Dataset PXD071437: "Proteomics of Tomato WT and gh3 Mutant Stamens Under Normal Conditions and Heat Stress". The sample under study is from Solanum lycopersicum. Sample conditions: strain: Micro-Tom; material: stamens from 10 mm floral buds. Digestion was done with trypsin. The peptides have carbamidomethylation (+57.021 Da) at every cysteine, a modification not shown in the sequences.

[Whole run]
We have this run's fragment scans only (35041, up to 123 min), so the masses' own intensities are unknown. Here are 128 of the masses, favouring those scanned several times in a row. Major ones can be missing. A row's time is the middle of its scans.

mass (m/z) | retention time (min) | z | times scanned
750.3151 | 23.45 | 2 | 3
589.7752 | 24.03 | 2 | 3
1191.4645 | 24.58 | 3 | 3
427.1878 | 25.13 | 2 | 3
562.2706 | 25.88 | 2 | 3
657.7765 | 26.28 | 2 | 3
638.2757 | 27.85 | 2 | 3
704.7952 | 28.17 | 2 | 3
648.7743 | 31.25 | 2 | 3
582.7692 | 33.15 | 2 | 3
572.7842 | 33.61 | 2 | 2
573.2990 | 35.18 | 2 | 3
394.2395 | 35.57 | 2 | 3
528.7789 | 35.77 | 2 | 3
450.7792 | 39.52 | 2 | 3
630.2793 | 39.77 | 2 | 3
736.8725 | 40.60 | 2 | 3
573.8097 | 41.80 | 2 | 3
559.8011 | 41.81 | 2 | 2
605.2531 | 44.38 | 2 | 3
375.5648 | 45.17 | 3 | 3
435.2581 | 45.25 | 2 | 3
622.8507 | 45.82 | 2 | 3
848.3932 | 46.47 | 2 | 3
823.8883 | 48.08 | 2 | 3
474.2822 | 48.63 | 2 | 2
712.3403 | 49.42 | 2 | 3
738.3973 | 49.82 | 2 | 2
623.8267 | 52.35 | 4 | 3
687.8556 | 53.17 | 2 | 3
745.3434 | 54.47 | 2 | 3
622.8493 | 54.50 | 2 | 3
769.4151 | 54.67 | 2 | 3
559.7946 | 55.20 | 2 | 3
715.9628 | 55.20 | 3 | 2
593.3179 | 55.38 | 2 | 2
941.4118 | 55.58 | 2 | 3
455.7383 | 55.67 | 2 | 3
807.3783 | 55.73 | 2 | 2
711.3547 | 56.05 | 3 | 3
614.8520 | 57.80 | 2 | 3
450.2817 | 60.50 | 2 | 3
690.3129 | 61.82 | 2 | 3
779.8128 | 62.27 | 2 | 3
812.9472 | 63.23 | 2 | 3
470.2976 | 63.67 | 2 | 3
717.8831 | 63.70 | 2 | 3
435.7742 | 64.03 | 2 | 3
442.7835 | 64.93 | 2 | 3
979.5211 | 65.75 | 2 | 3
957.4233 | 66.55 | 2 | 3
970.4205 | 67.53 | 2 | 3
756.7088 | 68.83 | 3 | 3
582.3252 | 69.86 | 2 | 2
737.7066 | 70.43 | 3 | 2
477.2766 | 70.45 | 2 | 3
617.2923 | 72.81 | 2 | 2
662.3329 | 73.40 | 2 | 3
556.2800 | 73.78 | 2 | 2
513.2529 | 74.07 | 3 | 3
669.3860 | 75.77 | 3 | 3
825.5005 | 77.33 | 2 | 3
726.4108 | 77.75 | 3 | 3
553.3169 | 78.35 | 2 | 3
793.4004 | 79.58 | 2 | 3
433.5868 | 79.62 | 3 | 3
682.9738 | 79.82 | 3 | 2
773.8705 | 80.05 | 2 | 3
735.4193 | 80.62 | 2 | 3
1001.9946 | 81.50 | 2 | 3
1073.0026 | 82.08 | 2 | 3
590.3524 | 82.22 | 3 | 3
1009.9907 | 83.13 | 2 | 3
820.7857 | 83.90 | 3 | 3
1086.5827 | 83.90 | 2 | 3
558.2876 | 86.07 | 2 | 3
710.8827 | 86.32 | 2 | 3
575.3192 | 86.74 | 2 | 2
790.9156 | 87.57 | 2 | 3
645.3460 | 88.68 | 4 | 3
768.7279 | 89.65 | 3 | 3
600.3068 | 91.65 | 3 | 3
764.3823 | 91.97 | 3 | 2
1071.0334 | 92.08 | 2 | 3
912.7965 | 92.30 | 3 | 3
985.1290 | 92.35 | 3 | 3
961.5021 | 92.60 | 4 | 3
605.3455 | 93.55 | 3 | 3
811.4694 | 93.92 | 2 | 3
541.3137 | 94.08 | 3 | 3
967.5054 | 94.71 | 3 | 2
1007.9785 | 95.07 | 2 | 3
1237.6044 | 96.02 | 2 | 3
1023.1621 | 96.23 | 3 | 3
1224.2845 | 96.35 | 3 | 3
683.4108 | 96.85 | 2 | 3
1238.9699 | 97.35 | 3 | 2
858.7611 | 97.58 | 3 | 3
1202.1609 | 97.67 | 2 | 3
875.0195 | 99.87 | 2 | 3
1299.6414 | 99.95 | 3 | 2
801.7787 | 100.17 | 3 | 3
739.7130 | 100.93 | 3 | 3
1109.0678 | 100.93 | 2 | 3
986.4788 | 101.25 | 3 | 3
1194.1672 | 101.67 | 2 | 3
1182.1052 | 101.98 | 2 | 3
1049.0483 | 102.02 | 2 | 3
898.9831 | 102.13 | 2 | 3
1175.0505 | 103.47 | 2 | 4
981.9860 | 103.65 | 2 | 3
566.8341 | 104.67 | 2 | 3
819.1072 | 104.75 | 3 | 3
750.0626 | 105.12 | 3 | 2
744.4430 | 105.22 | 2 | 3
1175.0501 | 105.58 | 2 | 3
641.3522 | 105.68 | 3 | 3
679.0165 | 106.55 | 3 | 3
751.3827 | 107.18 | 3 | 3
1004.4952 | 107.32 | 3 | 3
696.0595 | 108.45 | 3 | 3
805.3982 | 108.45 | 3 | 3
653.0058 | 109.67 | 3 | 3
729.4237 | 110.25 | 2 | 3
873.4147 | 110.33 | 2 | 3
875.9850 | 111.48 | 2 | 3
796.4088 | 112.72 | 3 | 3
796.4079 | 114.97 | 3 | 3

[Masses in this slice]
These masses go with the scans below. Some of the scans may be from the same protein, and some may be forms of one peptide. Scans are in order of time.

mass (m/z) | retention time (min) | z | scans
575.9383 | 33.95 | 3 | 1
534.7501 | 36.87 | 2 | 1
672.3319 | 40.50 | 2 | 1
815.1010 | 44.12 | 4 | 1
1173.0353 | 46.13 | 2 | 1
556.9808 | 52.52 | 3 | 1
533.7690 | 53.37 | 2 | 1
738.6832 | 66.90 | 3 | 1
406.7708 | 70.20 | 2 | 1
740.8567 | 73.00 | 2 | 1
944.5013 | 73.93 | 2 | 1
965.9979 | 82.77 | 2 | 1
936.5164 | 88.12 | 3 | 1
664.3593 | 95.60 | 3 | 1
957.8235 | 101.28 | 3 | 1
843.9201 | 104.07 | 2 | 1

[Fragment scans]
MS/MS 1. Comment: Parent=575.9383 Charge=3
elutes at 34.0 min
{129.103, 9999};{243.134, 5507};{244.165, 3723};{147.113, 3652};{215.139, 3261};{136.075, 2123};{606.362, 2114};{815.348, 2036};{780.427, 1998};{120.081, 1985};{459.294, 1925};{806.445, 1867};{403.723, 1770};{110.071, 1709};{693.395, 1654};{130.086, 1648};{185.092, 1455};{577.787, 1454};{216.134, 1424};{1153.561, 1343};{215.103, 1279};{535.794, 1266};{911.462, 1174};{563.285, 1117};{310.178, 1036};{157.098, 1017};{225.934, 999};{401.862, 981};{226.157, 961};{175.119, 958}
Peak annotations: -
ID: unknown

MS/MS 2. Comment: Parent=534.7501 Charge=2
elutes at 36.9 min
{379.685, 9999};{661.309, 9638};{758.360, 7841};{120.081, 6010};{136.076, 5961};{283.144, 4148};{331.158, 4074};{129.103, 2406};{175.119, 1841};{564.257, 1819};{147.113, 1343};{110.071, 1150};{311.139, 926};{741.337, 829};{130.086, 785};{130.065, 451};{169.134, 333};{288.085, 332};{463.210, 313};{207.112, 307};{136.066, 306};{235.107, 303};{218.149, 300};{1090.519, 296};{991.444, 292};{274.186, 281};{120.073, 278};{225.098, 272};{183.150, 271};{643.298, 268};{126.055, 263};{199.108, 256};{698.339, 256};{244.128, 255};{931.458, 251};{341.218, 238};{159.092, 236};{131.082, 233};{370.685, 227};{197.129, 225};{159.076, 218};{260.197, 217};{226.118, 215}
Peak annotations: 175.119 [y(1) +R]; 463.210 [y(3) +CQ]; 564.257 [y(4) +T]; 661.309 [y(5) +P]; 331.158 [y(5)^2+]; 758.360 [y(6) +P]; 379.685 [y(6)^2+]; 311.139 [b(2) +FY]; 643.298 [y(5)-H2O]; 741.337 [y(6)-NH3]; 283.144 [a(2)]; 199.108 [int(PT)]; 120.081 [imm(F)]; 136.076 [imm(Y)]
ID: FYPPTCQR [0.99]
Protein: Heme-binding protein 2 (LOC101255814, A0A3Q7HG98)

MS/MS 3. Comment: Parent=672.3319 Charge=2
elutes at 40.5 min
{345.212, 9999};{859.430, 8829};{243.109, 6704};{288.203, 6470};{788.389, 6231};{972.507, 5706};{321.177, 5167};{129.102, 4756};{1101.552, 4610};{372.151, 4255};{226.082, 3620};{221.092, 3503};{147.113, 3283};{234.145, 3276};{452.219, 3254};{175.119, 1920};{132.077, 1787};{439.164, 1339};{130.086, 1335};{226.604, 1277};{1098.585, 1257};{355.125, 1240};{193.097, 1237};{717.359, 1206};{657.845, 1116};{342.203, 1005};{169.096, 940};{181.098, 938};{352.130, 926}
Peak annotations: 175.119 [y(1) +R]; 288.203 [y(2) +L]; 717.359 [y(6)]; 788.389 [y(7) +A]; 859.430 [y(8) +A]; 972.507 [y(9) +L]; 1101.552 [y(10) +E]; 243.109 [b(2) +NQ]; 372.151 [b(3) +E]; 226.082 [b(2)-NH3]; 355.125 [b(3)-NH3]
ID: NQELAAENADLR [0.99]
Protein: Afadin-and alpha-actinin-binding protein (LOC101247629, A0A3Q7H998)

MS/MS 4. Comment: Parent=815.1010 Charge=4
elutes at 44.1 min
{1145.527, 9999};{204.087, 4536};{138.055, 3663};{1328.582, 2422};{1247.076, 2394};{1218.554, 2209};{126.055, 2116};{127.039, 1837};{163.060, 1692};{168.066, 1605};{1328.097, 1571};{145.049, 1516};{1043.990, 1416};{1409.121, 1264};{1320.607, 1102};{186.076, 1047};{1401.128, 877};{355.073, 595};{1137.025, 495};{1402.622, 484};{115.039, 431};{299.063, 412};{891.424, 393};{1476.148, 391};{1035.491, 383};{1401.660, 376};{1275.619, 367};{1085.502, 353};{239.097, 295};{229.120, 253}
Peak annotations: -
ID: not identified

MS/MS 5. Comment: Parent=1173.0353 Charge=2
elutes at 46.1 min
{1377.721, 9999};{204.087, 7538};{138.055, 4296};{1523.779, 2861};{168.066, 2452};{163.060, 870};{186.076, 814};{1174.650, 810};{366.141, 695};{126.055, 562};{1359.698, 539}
Peak annotations: 366.141 [b(3) +MSF]
ID: MSFQGDSDDHDSKRFIFNAK [0.30]
Protein: Transposase MuDR plant domain-containing protein (A0A3Q7I484), if the peptide is right

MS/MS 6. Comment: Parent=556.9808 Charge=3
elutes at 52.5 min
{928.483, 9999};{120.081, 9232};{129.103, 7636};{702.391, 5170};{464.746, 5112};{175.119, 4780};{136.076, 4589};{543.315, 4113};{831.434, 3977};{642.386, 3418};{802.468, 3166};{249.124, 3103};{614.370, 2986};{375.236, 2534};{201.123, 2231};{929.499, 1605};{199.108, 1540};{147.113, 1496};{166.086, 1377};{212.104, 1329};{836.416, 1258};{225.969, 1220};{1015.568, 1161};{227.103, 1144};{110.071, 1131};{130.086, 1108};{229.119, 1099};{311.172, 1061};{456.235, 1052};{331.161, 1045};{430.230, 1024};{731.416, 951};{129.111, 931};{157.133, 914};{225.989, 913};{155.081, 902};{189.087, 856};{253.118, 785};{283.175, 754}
Peak annotations: 175.119 [y(1) +R]; 375.236 [y(3) +TV]; 702.391 [y(6) +NNV]; 831.434 [y(7) +E]; 928.483 [y(8) +P]; 464.746 [y(8)^2+]; 331.161 [b(3) +SKD]; 166.086 [b(3)^2+]; 543.315 [b(5) +IV]; 642.386 [b(6) +V]; 456.235 [y(8)-NH3^2+]; 199.108 [b(2)-NH3]; 201.123 [int(VT)]; 227.103 [int(PE)]; 229.119 [int(DI)]
ID: SKDIVVVPENNVTVR [0.99]
Protein: Alpha/beta hydrolase fold-3 domain-containing protein (A0A3Q7ESN2)

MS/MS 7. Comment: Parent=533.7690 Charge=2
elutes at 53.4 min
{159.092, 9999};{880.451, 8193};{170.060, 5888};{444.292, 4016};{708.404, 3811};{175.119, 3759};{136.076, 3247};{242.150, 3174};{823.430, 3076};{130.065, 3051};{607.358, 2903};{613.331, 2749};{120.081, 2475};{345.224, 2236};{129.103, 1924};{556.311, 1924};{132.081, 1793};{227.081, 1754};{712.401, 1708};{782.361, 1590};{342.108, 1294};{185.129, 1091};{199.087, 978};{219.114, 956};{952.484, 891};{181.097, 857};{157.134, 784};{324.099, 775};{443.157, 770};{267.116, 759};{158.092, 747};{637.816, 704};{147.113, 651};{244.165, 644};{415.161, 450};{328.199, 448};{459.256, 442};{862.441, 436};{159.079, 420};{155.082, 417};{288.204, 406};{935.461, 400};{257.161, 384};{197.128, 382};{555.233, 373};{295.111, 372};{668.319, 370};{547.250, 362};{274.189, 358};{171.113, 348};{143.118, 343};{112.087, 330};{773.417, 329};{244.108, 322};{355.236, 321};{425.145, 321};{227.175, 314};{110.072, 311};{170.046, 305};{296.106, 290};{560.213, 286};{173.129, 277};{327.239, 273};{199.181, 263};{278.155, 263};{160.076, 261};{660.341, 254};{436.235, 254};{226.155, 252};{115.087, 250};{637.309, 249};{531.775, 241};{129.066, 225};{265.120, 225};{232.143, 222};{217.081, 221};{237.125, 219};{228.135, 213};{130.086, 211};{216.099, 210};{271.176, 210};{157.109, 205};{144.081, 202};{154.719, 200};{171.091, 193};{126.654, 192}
Peak annotations: 175.119 [y(1) +R]; 274.189 [y(2) +V]; 345.224 [y(3) +A]; 444.292 [y(4) +V]; 607.358 [y(5) +Y]; 708.404 [y(6) +T]; 823.430 [y(7) +D]; 880.451 [y(8) +G]; 244.108 [b(2) +WG]; 157.109 [y(1)-H2O]; 158.092 [y(1)-NH3]; 257.161 [y(2)-NH3]; 328.199 [y(3)-NH3]; 862.441 [y(8)-H2O]; 143.118 [int(VA-CO)]; 171.113 [int(VA)]; 217.081 [int(DT)]; 237.125 [int(TY-CO)]; 265.120 [int(TY)]; 112.087 [imm(R-NH3)]; 136.076 [imm(Y)]; 159.092 [imm(W)]
ID: WGDTYVAVR [0.99]
Protein: Heme-binding protein 2 (LOC101255814, A0A3Q7HG98)
Looks chimeric with: GALLVGPPGTGK [z=2] - 129.066 [b(2)]; 147.113 [y(1)]; 242.150 [b(3)]; 355.236 [b(4)]; 459.256 [y(5)]; 556.311 [y(6)]; 613.331 [y(7)]; 712.401 [y(8)]

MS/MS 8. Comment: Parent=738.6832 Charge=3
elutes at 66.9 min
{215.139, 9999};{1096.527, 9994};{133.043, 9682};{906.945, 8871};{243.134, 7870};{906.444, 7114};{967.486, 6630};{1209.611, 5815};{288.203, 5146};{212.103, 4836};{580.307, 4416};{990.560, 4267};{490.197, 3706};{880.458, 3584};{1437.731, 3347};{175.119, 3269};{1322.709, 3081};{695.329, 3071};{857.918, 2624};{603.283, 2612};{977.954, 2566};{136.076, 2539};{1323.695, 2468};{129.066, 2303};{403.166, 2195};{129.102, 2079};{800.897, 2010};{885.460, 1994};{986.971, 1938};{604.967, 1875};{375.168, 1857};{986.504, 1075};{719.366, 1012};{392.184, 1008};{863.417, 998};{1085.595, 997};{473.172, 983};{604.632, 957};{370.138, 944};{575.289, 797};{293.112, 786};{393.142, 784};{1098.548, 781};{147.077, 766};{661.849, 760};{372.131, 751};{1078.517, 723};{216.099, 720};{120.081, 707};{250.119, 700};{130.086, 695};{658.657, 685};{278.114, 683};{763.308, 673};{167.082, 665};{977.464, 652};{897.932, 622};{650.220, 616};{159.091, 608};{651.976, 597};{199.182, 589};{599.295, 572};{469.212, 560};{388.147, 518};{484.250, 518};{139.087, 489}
Peak annotations: 175.119 [y(1) +R]; 288.203 [y(2) +I]; 580.307 [y(4) +YE]; 880.458 [y(7) +GKD]; 967.486 [y(8) +S]; 484.250 [y(8)^2+]; 1096.527 [y(9) +E]; 1209.611 [y(10) +I]; 661.849 [y(11)^2+ +L]; 1437.731 [y(12) +D]; 719.366 [y(12)^2+]; 800.897 [y(13)^2+ +Y]; 857.918 [y(14)^2+ +N]; 906.444 [y(15)^2+ +P]; 604.632 [y(15)^3+]; 243.134 [b(2) +IE]; 403.166 [b(3) +C]; 1078.517 [y(9)-H2O]; 897.932 [y(15)-NH3^2+]; 977.954 [y(16)-NH3^2+]; 215.139 [a(2)]; 375.168 [a(3)]; 212.103 [int(PN)]; 250.119 [int(NY-CO)]; 278.114 [int(NY)]; 293.112 [int(YE)]; 372.131 [int(CPN)]; 392.184 [int(YDL)]; 393.142 [int(NYD)]; 490.197 [int(PNYD)]; 133.043 [imm(C(cam))]; 136.076 [imm(Y)]; 604.967 [y(15)^3+ isotope]; 906.945 [y(15)^2+ isotope]
ID: IECPNYDLIESGKDYEIR [0.99]
Protein: Heme-binding protein 2 (LOC101255814, A0A3Q7HG98)

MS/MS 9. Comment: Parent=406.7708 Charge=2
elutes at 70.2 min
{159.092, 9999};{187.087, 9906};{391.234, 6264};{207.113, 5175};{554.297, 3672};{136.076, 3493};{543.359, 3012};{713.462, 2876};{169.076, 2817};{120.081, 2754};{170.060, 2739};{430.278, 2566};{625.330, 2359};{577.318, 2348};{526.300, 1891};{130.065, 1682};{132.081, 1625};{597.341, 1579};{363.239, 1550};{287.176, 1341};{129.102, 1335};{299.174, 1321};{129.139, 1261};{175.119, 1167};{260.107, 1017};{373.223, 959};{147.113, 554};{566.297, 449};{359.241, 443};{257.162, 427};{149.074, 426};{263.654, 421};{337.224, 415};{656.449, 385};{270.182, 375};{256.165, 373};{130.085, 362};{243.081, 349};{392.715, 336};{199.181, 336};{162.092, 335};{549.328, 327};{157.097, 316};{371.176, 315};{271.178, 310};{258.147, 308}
Peak annotations: 175.119 [y(1) +R]; 359.241 [y(3) +AL]; 430.278 [y(4) +A]; 543.359 [y(5) +L]; 656.449 [y(6) +I]; 713.462 [y(7) +G]; 157.097 [b(2) +VG]; 270.182 [b(3) +I]; 271.178 [y(2)-NH3]; 129.102 [a(2)]
ID: VGILAALR [0.99]
Protein: Phosphoacetylglucosamine mutase (A0A3Q7HS64)

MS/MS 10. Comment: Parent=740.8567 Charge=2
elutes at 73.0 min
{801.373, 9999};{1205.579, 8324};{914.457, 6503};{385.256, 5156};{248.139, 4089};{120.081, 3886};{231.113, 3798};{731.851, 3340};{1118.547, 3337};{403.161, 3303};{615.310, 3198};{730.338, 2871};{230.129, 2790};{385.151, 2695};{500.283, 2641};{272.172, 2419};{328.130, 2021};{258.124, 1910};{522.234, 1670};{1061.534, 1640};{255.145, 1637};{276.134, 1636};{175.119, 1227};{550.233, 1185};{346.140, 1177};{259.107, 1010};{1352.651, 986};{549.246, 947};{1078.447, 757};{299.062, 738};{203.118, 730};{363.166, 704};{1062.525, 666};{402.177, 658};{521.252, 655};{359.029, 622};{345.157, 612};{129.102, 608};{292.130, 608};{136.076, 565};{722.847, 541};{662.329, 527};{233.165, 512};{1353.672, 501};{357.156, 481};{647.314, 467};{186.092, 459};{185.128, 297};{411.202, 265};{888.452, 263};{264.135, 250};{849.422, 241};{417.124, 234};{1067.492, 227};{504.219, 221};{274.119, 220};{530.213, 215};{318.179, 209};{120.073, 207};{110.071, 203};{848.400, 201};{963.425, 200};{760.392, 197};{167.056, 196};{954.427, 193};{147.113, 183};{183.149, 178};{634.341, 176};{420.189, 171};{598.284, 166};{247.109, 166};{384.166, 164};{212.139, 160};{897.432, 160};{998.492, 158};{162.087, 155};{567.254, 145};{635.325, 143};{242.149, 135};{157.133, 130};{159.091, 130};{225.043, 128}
Peak annotations: 175.119 [y(1) +R]; 272.172 [y(2) +P]; 385.256 [y(3) +L]; 500.283 [y(4) +D]; 615.310 [y(5) +D]; 730.338 [y(6) +D]; 801.373 [y(7) +A]; 914.457 [y(8) +I]; 1061.534 [y(9) +F]; 1118.547 [y(10) +G]; 1205.579 [y(11) +S]; 1352.651 [y(12) +F]; 276.134 [b(2) +QF]; 363.166 [b(3) +S]; 420.189 [b(4) +G]; 567.254 [b(5) +F]; 255.145 [y(2)-NH3]; 598.284 [y(5)-NH3]; 357.156 [y(6)-NH3^2+]; 897.432 [y(8)-NH3]; 258.124 [b(2)-H2O]; 259.107 [b(2)-NH3]; 345.157 [b(3)-H2O]; 346.140 [b(3)-NH3]; 402.177 [b(4)-H2O]; 403.161 [b(4)-NH3]; 549.246 [b(5)-H2O]; 550.233 [b(5)-NH3]; 662.329 [b(6)-H2O]; 848.400 [b(8)-H2O]; 963.425 [b(9)-H2O]; 1078.447 [b(10)-H2O]; 248.139 [a(2)]; 731.851 [precursor-H2O^2+]; 157.133 [int(IA-CO)]; 185.128 [int(IA)]; 274.119 [int(FSG-H2O)]; 292.130 [int(FSG)]; 318.179 [int(GFI)]; 417.124 [int(ADDD)]; 120.081 [imm(F)]
ID: QFSGFIADDDLPR [0.99]
Protein: Heme-binding protein 2 (LOC101255814, A0A3Q7HG98)

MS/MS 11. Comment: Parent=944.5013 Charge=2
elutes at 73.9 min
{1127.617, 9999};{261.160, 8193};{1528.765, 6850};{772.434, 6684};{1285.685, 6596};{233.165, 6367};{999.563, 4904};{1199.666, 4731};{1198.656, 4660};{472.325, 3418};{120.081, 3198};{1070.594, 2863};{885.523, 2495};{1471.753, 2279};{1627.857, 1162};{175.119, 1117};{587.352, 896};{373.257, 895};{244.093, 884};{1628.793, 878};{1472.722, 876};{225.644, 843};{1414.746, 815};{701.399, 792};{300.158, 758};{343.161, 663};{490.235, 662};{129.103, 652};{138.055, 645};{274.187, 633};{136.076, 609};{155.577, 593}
Peak annotations: 175.119 [y(1) +R]; 274.187 [y(2) +V]; 373.257 [y(3) +V]; 472.325 [y(4) +V]; 587.352 [y(5) +D]; 701.399 [y(6) +N]; 772.434 [y(7) +A]; 885.523 [y(8) +I]; 999.563 [y(9) +N]; 1070.594 [y(10) +A]; 1127.617 [y(11) +G]; 1198.656 [y(12) +A]; 1285.685 [y(13) +S]; 1414.746 [y(14) +E]; 1471.753 [y(15) +G]; 1528.765 [y(16) +G]; 1627.857 [y(17) +V]; 261.160 [b(2) +LF]; 233.165 [a(2)]; 244.093 [int(GGE)]; 343.161 [int(VGGE)]; 120.081 [imm(F)]; 1199.666 [y(12) isotope]
ID: LFVGGESAGANIANDVVVR [0.99]
Protein: Alpha/beta hydrolase fold-3 domain-containing protein (A0A3Q7ESN2)

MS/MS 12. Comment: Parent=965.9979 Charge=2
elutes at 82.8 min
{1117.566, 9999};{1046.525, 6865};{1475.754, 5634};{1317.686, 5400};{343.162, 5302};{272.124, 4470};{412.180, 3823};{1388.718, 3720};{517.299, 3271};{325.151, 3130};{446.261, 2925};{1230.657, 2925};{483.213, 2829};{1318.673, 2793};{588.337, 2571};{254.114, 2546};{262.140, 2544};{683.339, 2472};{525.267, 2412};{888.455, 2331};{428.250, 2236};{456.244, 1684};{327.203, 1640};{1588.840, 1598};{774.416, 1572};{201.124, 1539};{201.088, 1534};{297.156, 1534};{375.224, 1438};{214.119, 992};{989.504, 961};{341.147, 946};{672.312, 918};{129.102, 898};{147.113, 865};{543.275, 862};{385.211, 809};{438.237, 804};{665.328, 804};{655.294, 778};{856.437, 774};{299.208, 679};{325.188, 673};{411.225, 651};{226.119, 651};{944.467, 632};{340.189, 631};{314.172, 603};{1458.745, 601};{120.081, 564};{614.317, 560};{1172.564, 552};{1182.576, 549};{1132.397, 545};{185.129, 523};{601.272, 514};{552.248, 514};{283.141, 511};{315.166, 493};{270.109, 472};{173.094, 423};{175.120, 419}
Peak annotations: 147.113 [y(1) +K]; 262.140 [y(2) +D]; 375.224 [y(3) +I]; 446.261 [y(4) +A]; 517.299 [y(5) +A]; 588.337 [y(6) +A]; 774.416 [y(7) +W]; 888.455 [y(8) +N]; 989.504 [y(9) +T]; 1046.525 [y(10) +G]; 1117.566 [y(11) +A]; 1230.657 [y(12) +I]; 1317.686 [y(13) +S]; 1388.718 [y(14) +A]; 1475.754 [y(15) +S]; 1588.840 [y(16) +L]; 201.088 [b(2) +EA]; 272.124 [b(3) +A]; 343.162 [b(4) +A]; 456.244 [b(5) +L]; 543.275 [b(6) +S]; 614.317 [b(7) +A]; 129.102 [y(1)-H2O]; 428.250 [y(4)-H2O]; 254.114 [b(3)-H2O]; 325.151 [b(4)-H2O]; 438.237 [b(5)-H2O]; 525.267 [b(6)-H2O]; 683.339 [b(8)-H2O]; 173.094 [a(2)]; 315.166 [a(4)]; 185.129 [int(AL)]; 201.124 [int(LS)]; 214.119 [int(AAA)]; 327.203 [int(AAAL)]
ID: EAAALSASIAGTNWAAAIDK [0.99]
Protein: Heme-binding protein 2 (LOC101255814, A0A3Q7HG98)

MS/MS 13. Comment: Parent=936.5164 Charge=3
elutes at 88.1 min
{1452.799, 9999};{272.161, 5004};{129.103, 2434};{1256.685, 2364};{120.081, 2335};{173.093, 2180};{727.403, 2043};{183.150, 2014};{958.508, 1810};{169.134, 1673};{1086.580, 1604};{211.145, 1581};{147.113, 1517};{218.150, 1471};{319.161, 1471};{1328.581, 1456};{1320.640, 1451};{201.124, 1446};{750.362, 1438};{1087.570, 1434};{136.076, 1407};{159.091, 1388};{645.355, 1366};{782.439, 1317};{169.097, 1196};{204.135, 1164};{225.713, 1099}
Peak annotations: 147.113 [y(1) +K]; 218.150 [y(2) +A]; 645.355 [y(6)]; 1086.580 [y(10)]; 1256.685 [y(12) +GI]; 1452.799 [y(14) +PV]; 173.093 [b(2) +TA]; 272.161 [b(3) +V]; 129.103 [y(1)-H2O]; 201.124 [y(2)-NH3]
ID: TAVVTANAETVAVQPVGIQEAINAEIAK [0.90]
Protein: Phosphoacetylglucosamine mutase (A0A3Q7HS64)

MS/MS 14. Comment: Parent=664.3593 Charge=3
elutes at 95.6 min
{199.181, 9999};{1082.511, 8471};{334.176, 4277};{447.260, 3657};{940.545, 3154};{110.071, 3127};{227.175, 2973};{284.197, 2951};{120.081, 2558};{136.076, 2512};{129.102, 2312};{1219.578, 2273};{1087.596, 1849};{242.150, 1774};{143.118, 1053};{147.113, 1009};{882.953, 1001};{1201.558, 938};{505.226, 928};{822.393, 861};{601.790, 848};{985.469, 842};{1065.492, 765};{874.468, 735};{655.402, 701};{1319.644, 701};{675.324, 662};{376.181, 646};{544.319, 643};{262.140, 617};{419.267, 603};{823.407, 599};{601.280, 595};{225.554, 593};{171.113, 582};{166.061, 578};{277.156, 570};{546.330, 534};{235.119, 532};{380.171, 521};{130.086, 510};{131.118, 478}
Peak annotations: 147.113 [y(1) +K]; 262.140 [y(2) +D]; 376.181 [y(3) +N]; 505.226 [y(4) +E]; 675.324 [y(6) +GI]; 822.393 [y(7) +F]; 985.469 [y(8) +Y]; 1082.511 [y(9) +P]; 1219.578 [y(10) +H]; 882.953 [y(15)^2+]; 227.175 [b(2) +IL]; 284.197 [b(3) +G]; 129.102 [y(1)-H2O]; 130.086 [y(1)-NH3]; 601.280 [y(5)-NH3]; 1065.492 [y(9)-NH3]; 1201.558 [y(10)-H2O]; 199.181 [a(2)]; 143.118 [int(LG-CO)]; 171.113 [int(LG)]; 235.119 [int(HP)]; 277.156 [int(LY)]; 334.176 [int(GLY)]; 447.260 [int(LGLY)]; 110.071 [imm(H)]; 120.081 [imm(F)]; 136.076 [imm(Y)]
ID: ILGLYLVHPYFGIENDK [0.99]
Protein: Alpha/beta hydrolase fold-3 domain-containing protein (A0A3Q7ESN2)

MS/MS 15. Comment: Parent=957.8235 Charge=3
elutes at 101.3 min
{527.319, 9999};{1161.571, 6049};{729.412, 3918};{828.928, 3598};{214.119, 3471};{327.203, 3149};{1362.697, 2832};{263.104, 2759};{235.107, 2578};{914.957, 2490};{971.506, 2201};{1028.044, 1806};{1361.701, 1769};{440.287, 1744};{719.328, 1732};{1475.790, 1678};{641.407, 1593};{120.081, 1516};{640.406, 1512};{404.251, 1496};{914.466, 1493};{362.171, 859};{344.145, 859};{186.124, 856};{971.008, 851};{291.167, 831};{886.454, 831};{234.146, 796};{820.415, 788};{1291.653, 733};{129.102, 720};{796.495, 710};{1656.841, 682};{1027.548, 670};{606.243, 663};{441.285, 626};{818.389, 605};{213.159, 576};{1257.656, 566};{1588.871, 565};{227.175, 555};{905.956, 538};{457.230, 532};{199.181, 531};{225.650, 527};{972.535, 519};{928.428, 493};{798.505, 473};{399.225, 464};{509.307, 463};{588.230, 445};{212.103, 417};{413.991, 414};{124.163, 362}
Peak annotations: 234.146 [y(2) +SK]; 291.167 [y(3) +G]; 404.251 [y(4) +L]; 729.412 [y(7) +PID]; 972.535 [y(9) +KD]; 1257.656 [y(12) +GLD]; 1656.841 [y(16)]; 828.928 [y(16)^2+]; 914.466 [y(18)^2+ +GN]; 971.008 [y(19)^2+ +I]; 1027.548 [y(20)^2+ +L]; 263.104 [b(2) +DF]; 362.171 [b(3) +V]; 606.243 [b(5) +ED]; 719.328 [b(6) +L]; 818.389 [b(7) +V]; 129.102 [y(1)-H2O]; 820.415 [y(16)-NH3^2+]; 905.956 [y(18)-NH3^2+]; 588.230 [b(5)-H2O]; 235.107 [a(2)]; 344.145 [int(VED)]; 399.225 [int(IDLG)]; 457.230 [int(VEDL)]; 120.081 [imm(F)]
ID: DFVEDLVLIGNPNSTGLDKDPIDLGSK [0.99]
Protein: Alpha/beta hydrolase fold-3 domain-containing protein (A0A3Q7ESN2)
Looks chimeric with: NVILLACDAFGVLPPVSK [z=2] - 214.119 [b(2)]; 327.203 [b(3)]; 440.287 [b(4)]; 527.319 [y(5)]; 640.406 [y(6)]; 796.495 [y(8)]

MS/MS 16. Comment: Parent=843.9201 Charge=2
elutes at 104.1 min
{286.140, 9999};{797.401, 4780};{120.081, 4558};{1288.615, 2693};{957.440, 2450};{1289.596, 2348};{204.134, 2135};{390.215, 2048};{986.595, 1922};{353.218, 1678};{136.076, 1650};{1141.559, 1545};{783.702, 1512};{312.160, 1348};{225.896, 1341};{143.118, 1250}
Peak annotations: 204.134 [y(2) +GK]; 390.215 [y(3) +W]; 797.401 [y(6) +PYF]; 957.440 [y(7) +C]; 1141.559 [y(9) +LA]; 1288.615 [y(10) +F]; 286.140 [b(3) +LDG]; 120.081 [imm(F)]; 136.076 [imm(Y)]
ID: LDGIFLACPYFWGK [0.50]; else IDGIFLACPYFWGK [0.50]
Protein: Alpha/beta hydrolase fold-3 domain-containing protein (A0A3Q7ESN2)

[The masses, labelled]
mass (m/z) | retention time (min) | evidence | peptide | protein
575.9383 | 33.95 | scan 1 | not assigned | -
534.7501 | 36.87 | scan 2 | FYPPTCQR | Heme-binding protein 2 (A0A3Q7HG98)
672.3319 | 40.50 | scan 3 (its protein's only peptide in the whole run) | NQELAAENADLR | Afadin-and alpha-actinin-binding protein (A0A3Q7H998) (rests on one peptide)
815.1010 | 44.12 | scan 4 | not assigned | -
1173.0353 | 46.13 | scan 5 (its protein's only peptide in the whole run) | MSFQGDSDDHDSKRFIFNAK (only a guess) | Transposase MuDR plant domain-containing protein (A0A3Q7I484), if the peptide is right (rests on one peptide)
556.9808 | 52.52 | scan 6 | SKDIVVVPENNVTVR | Alpha/beta hydrolase fold-3 domain-containing protein (A0A3Q7ESN2)
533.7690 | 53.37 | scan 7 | WGDTYVAVR | Heme-binding protein 2 (A0A3Q7HG98)
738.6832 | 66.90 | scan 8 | IECPNYDLIESGKDYEIR | Heme-binding protein 2 (A0A3Q7HG98)
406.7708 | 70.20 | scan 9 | VGILAALR | Phosphoacetylglucosamine mutase (A0A3Q7HS64)
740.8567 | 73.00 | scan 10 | QFSGFIADDDLPR | Heme-binding protein 2 (A0A3Q7HG98)
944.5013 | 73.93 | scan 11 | LFVGGESAGANIANDVVVR | Alpha/beta hydrolase fold-3 domain-containing protein (A0A3Q7ESN2)
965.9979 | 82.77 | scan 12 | EAAALSASIAGTNWAAAIDK | Heme-binding protein 2 (A0A3Q7HG98)
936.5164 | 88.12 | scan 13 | TAVVTANAETVAVQPVGIQEAINAEIAK | Phosphoacetylglucosamine mutase (A0A3Q7HS64)
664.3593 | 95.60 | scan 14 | ILGLYLVHPYFGIENDK | Alpha/beta hydrolase fold-3 domain-containing protein (A0A3Q7ESN2)
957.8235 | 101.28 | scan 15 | DFVEDLVLIGNPNSTGLDKDPIDLGSK | Alpha/beta hydrolase fold-3 domain-containing protein (A0A3Q7ESN2)
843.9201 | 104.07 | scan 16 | LDGIFLACPYFWGK (I or L uncertain) | Alpha/beta hydrolase fold-3 domain-containing protein (A0A3Q7ESN2)

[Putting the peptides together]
- Scans 2, 7, 8, 10 and 12: 5 peptides of Heme-binding protein 2 (LOC101255814, A0A3Q7HG98). These scans cover residues 33-58 and 148-189 of its 229 residues.
- Scans 6, 11, 14, 15 and 16: 5 peptides of Alpha/beta hydrolase fold-3 domain-containing protein (A0A3Q7ESN2). These scans cover residues 157-175, 187-203, 600-614, 1928-1941 and 2243-2269 of its 2373 residues.
- Scans 9 and 13: 2 peptides of Phosphoacetylglucosamine mutase (A0A3Q7HS64). These scans cover residues 160-167 and 597-624 of its 673 residues.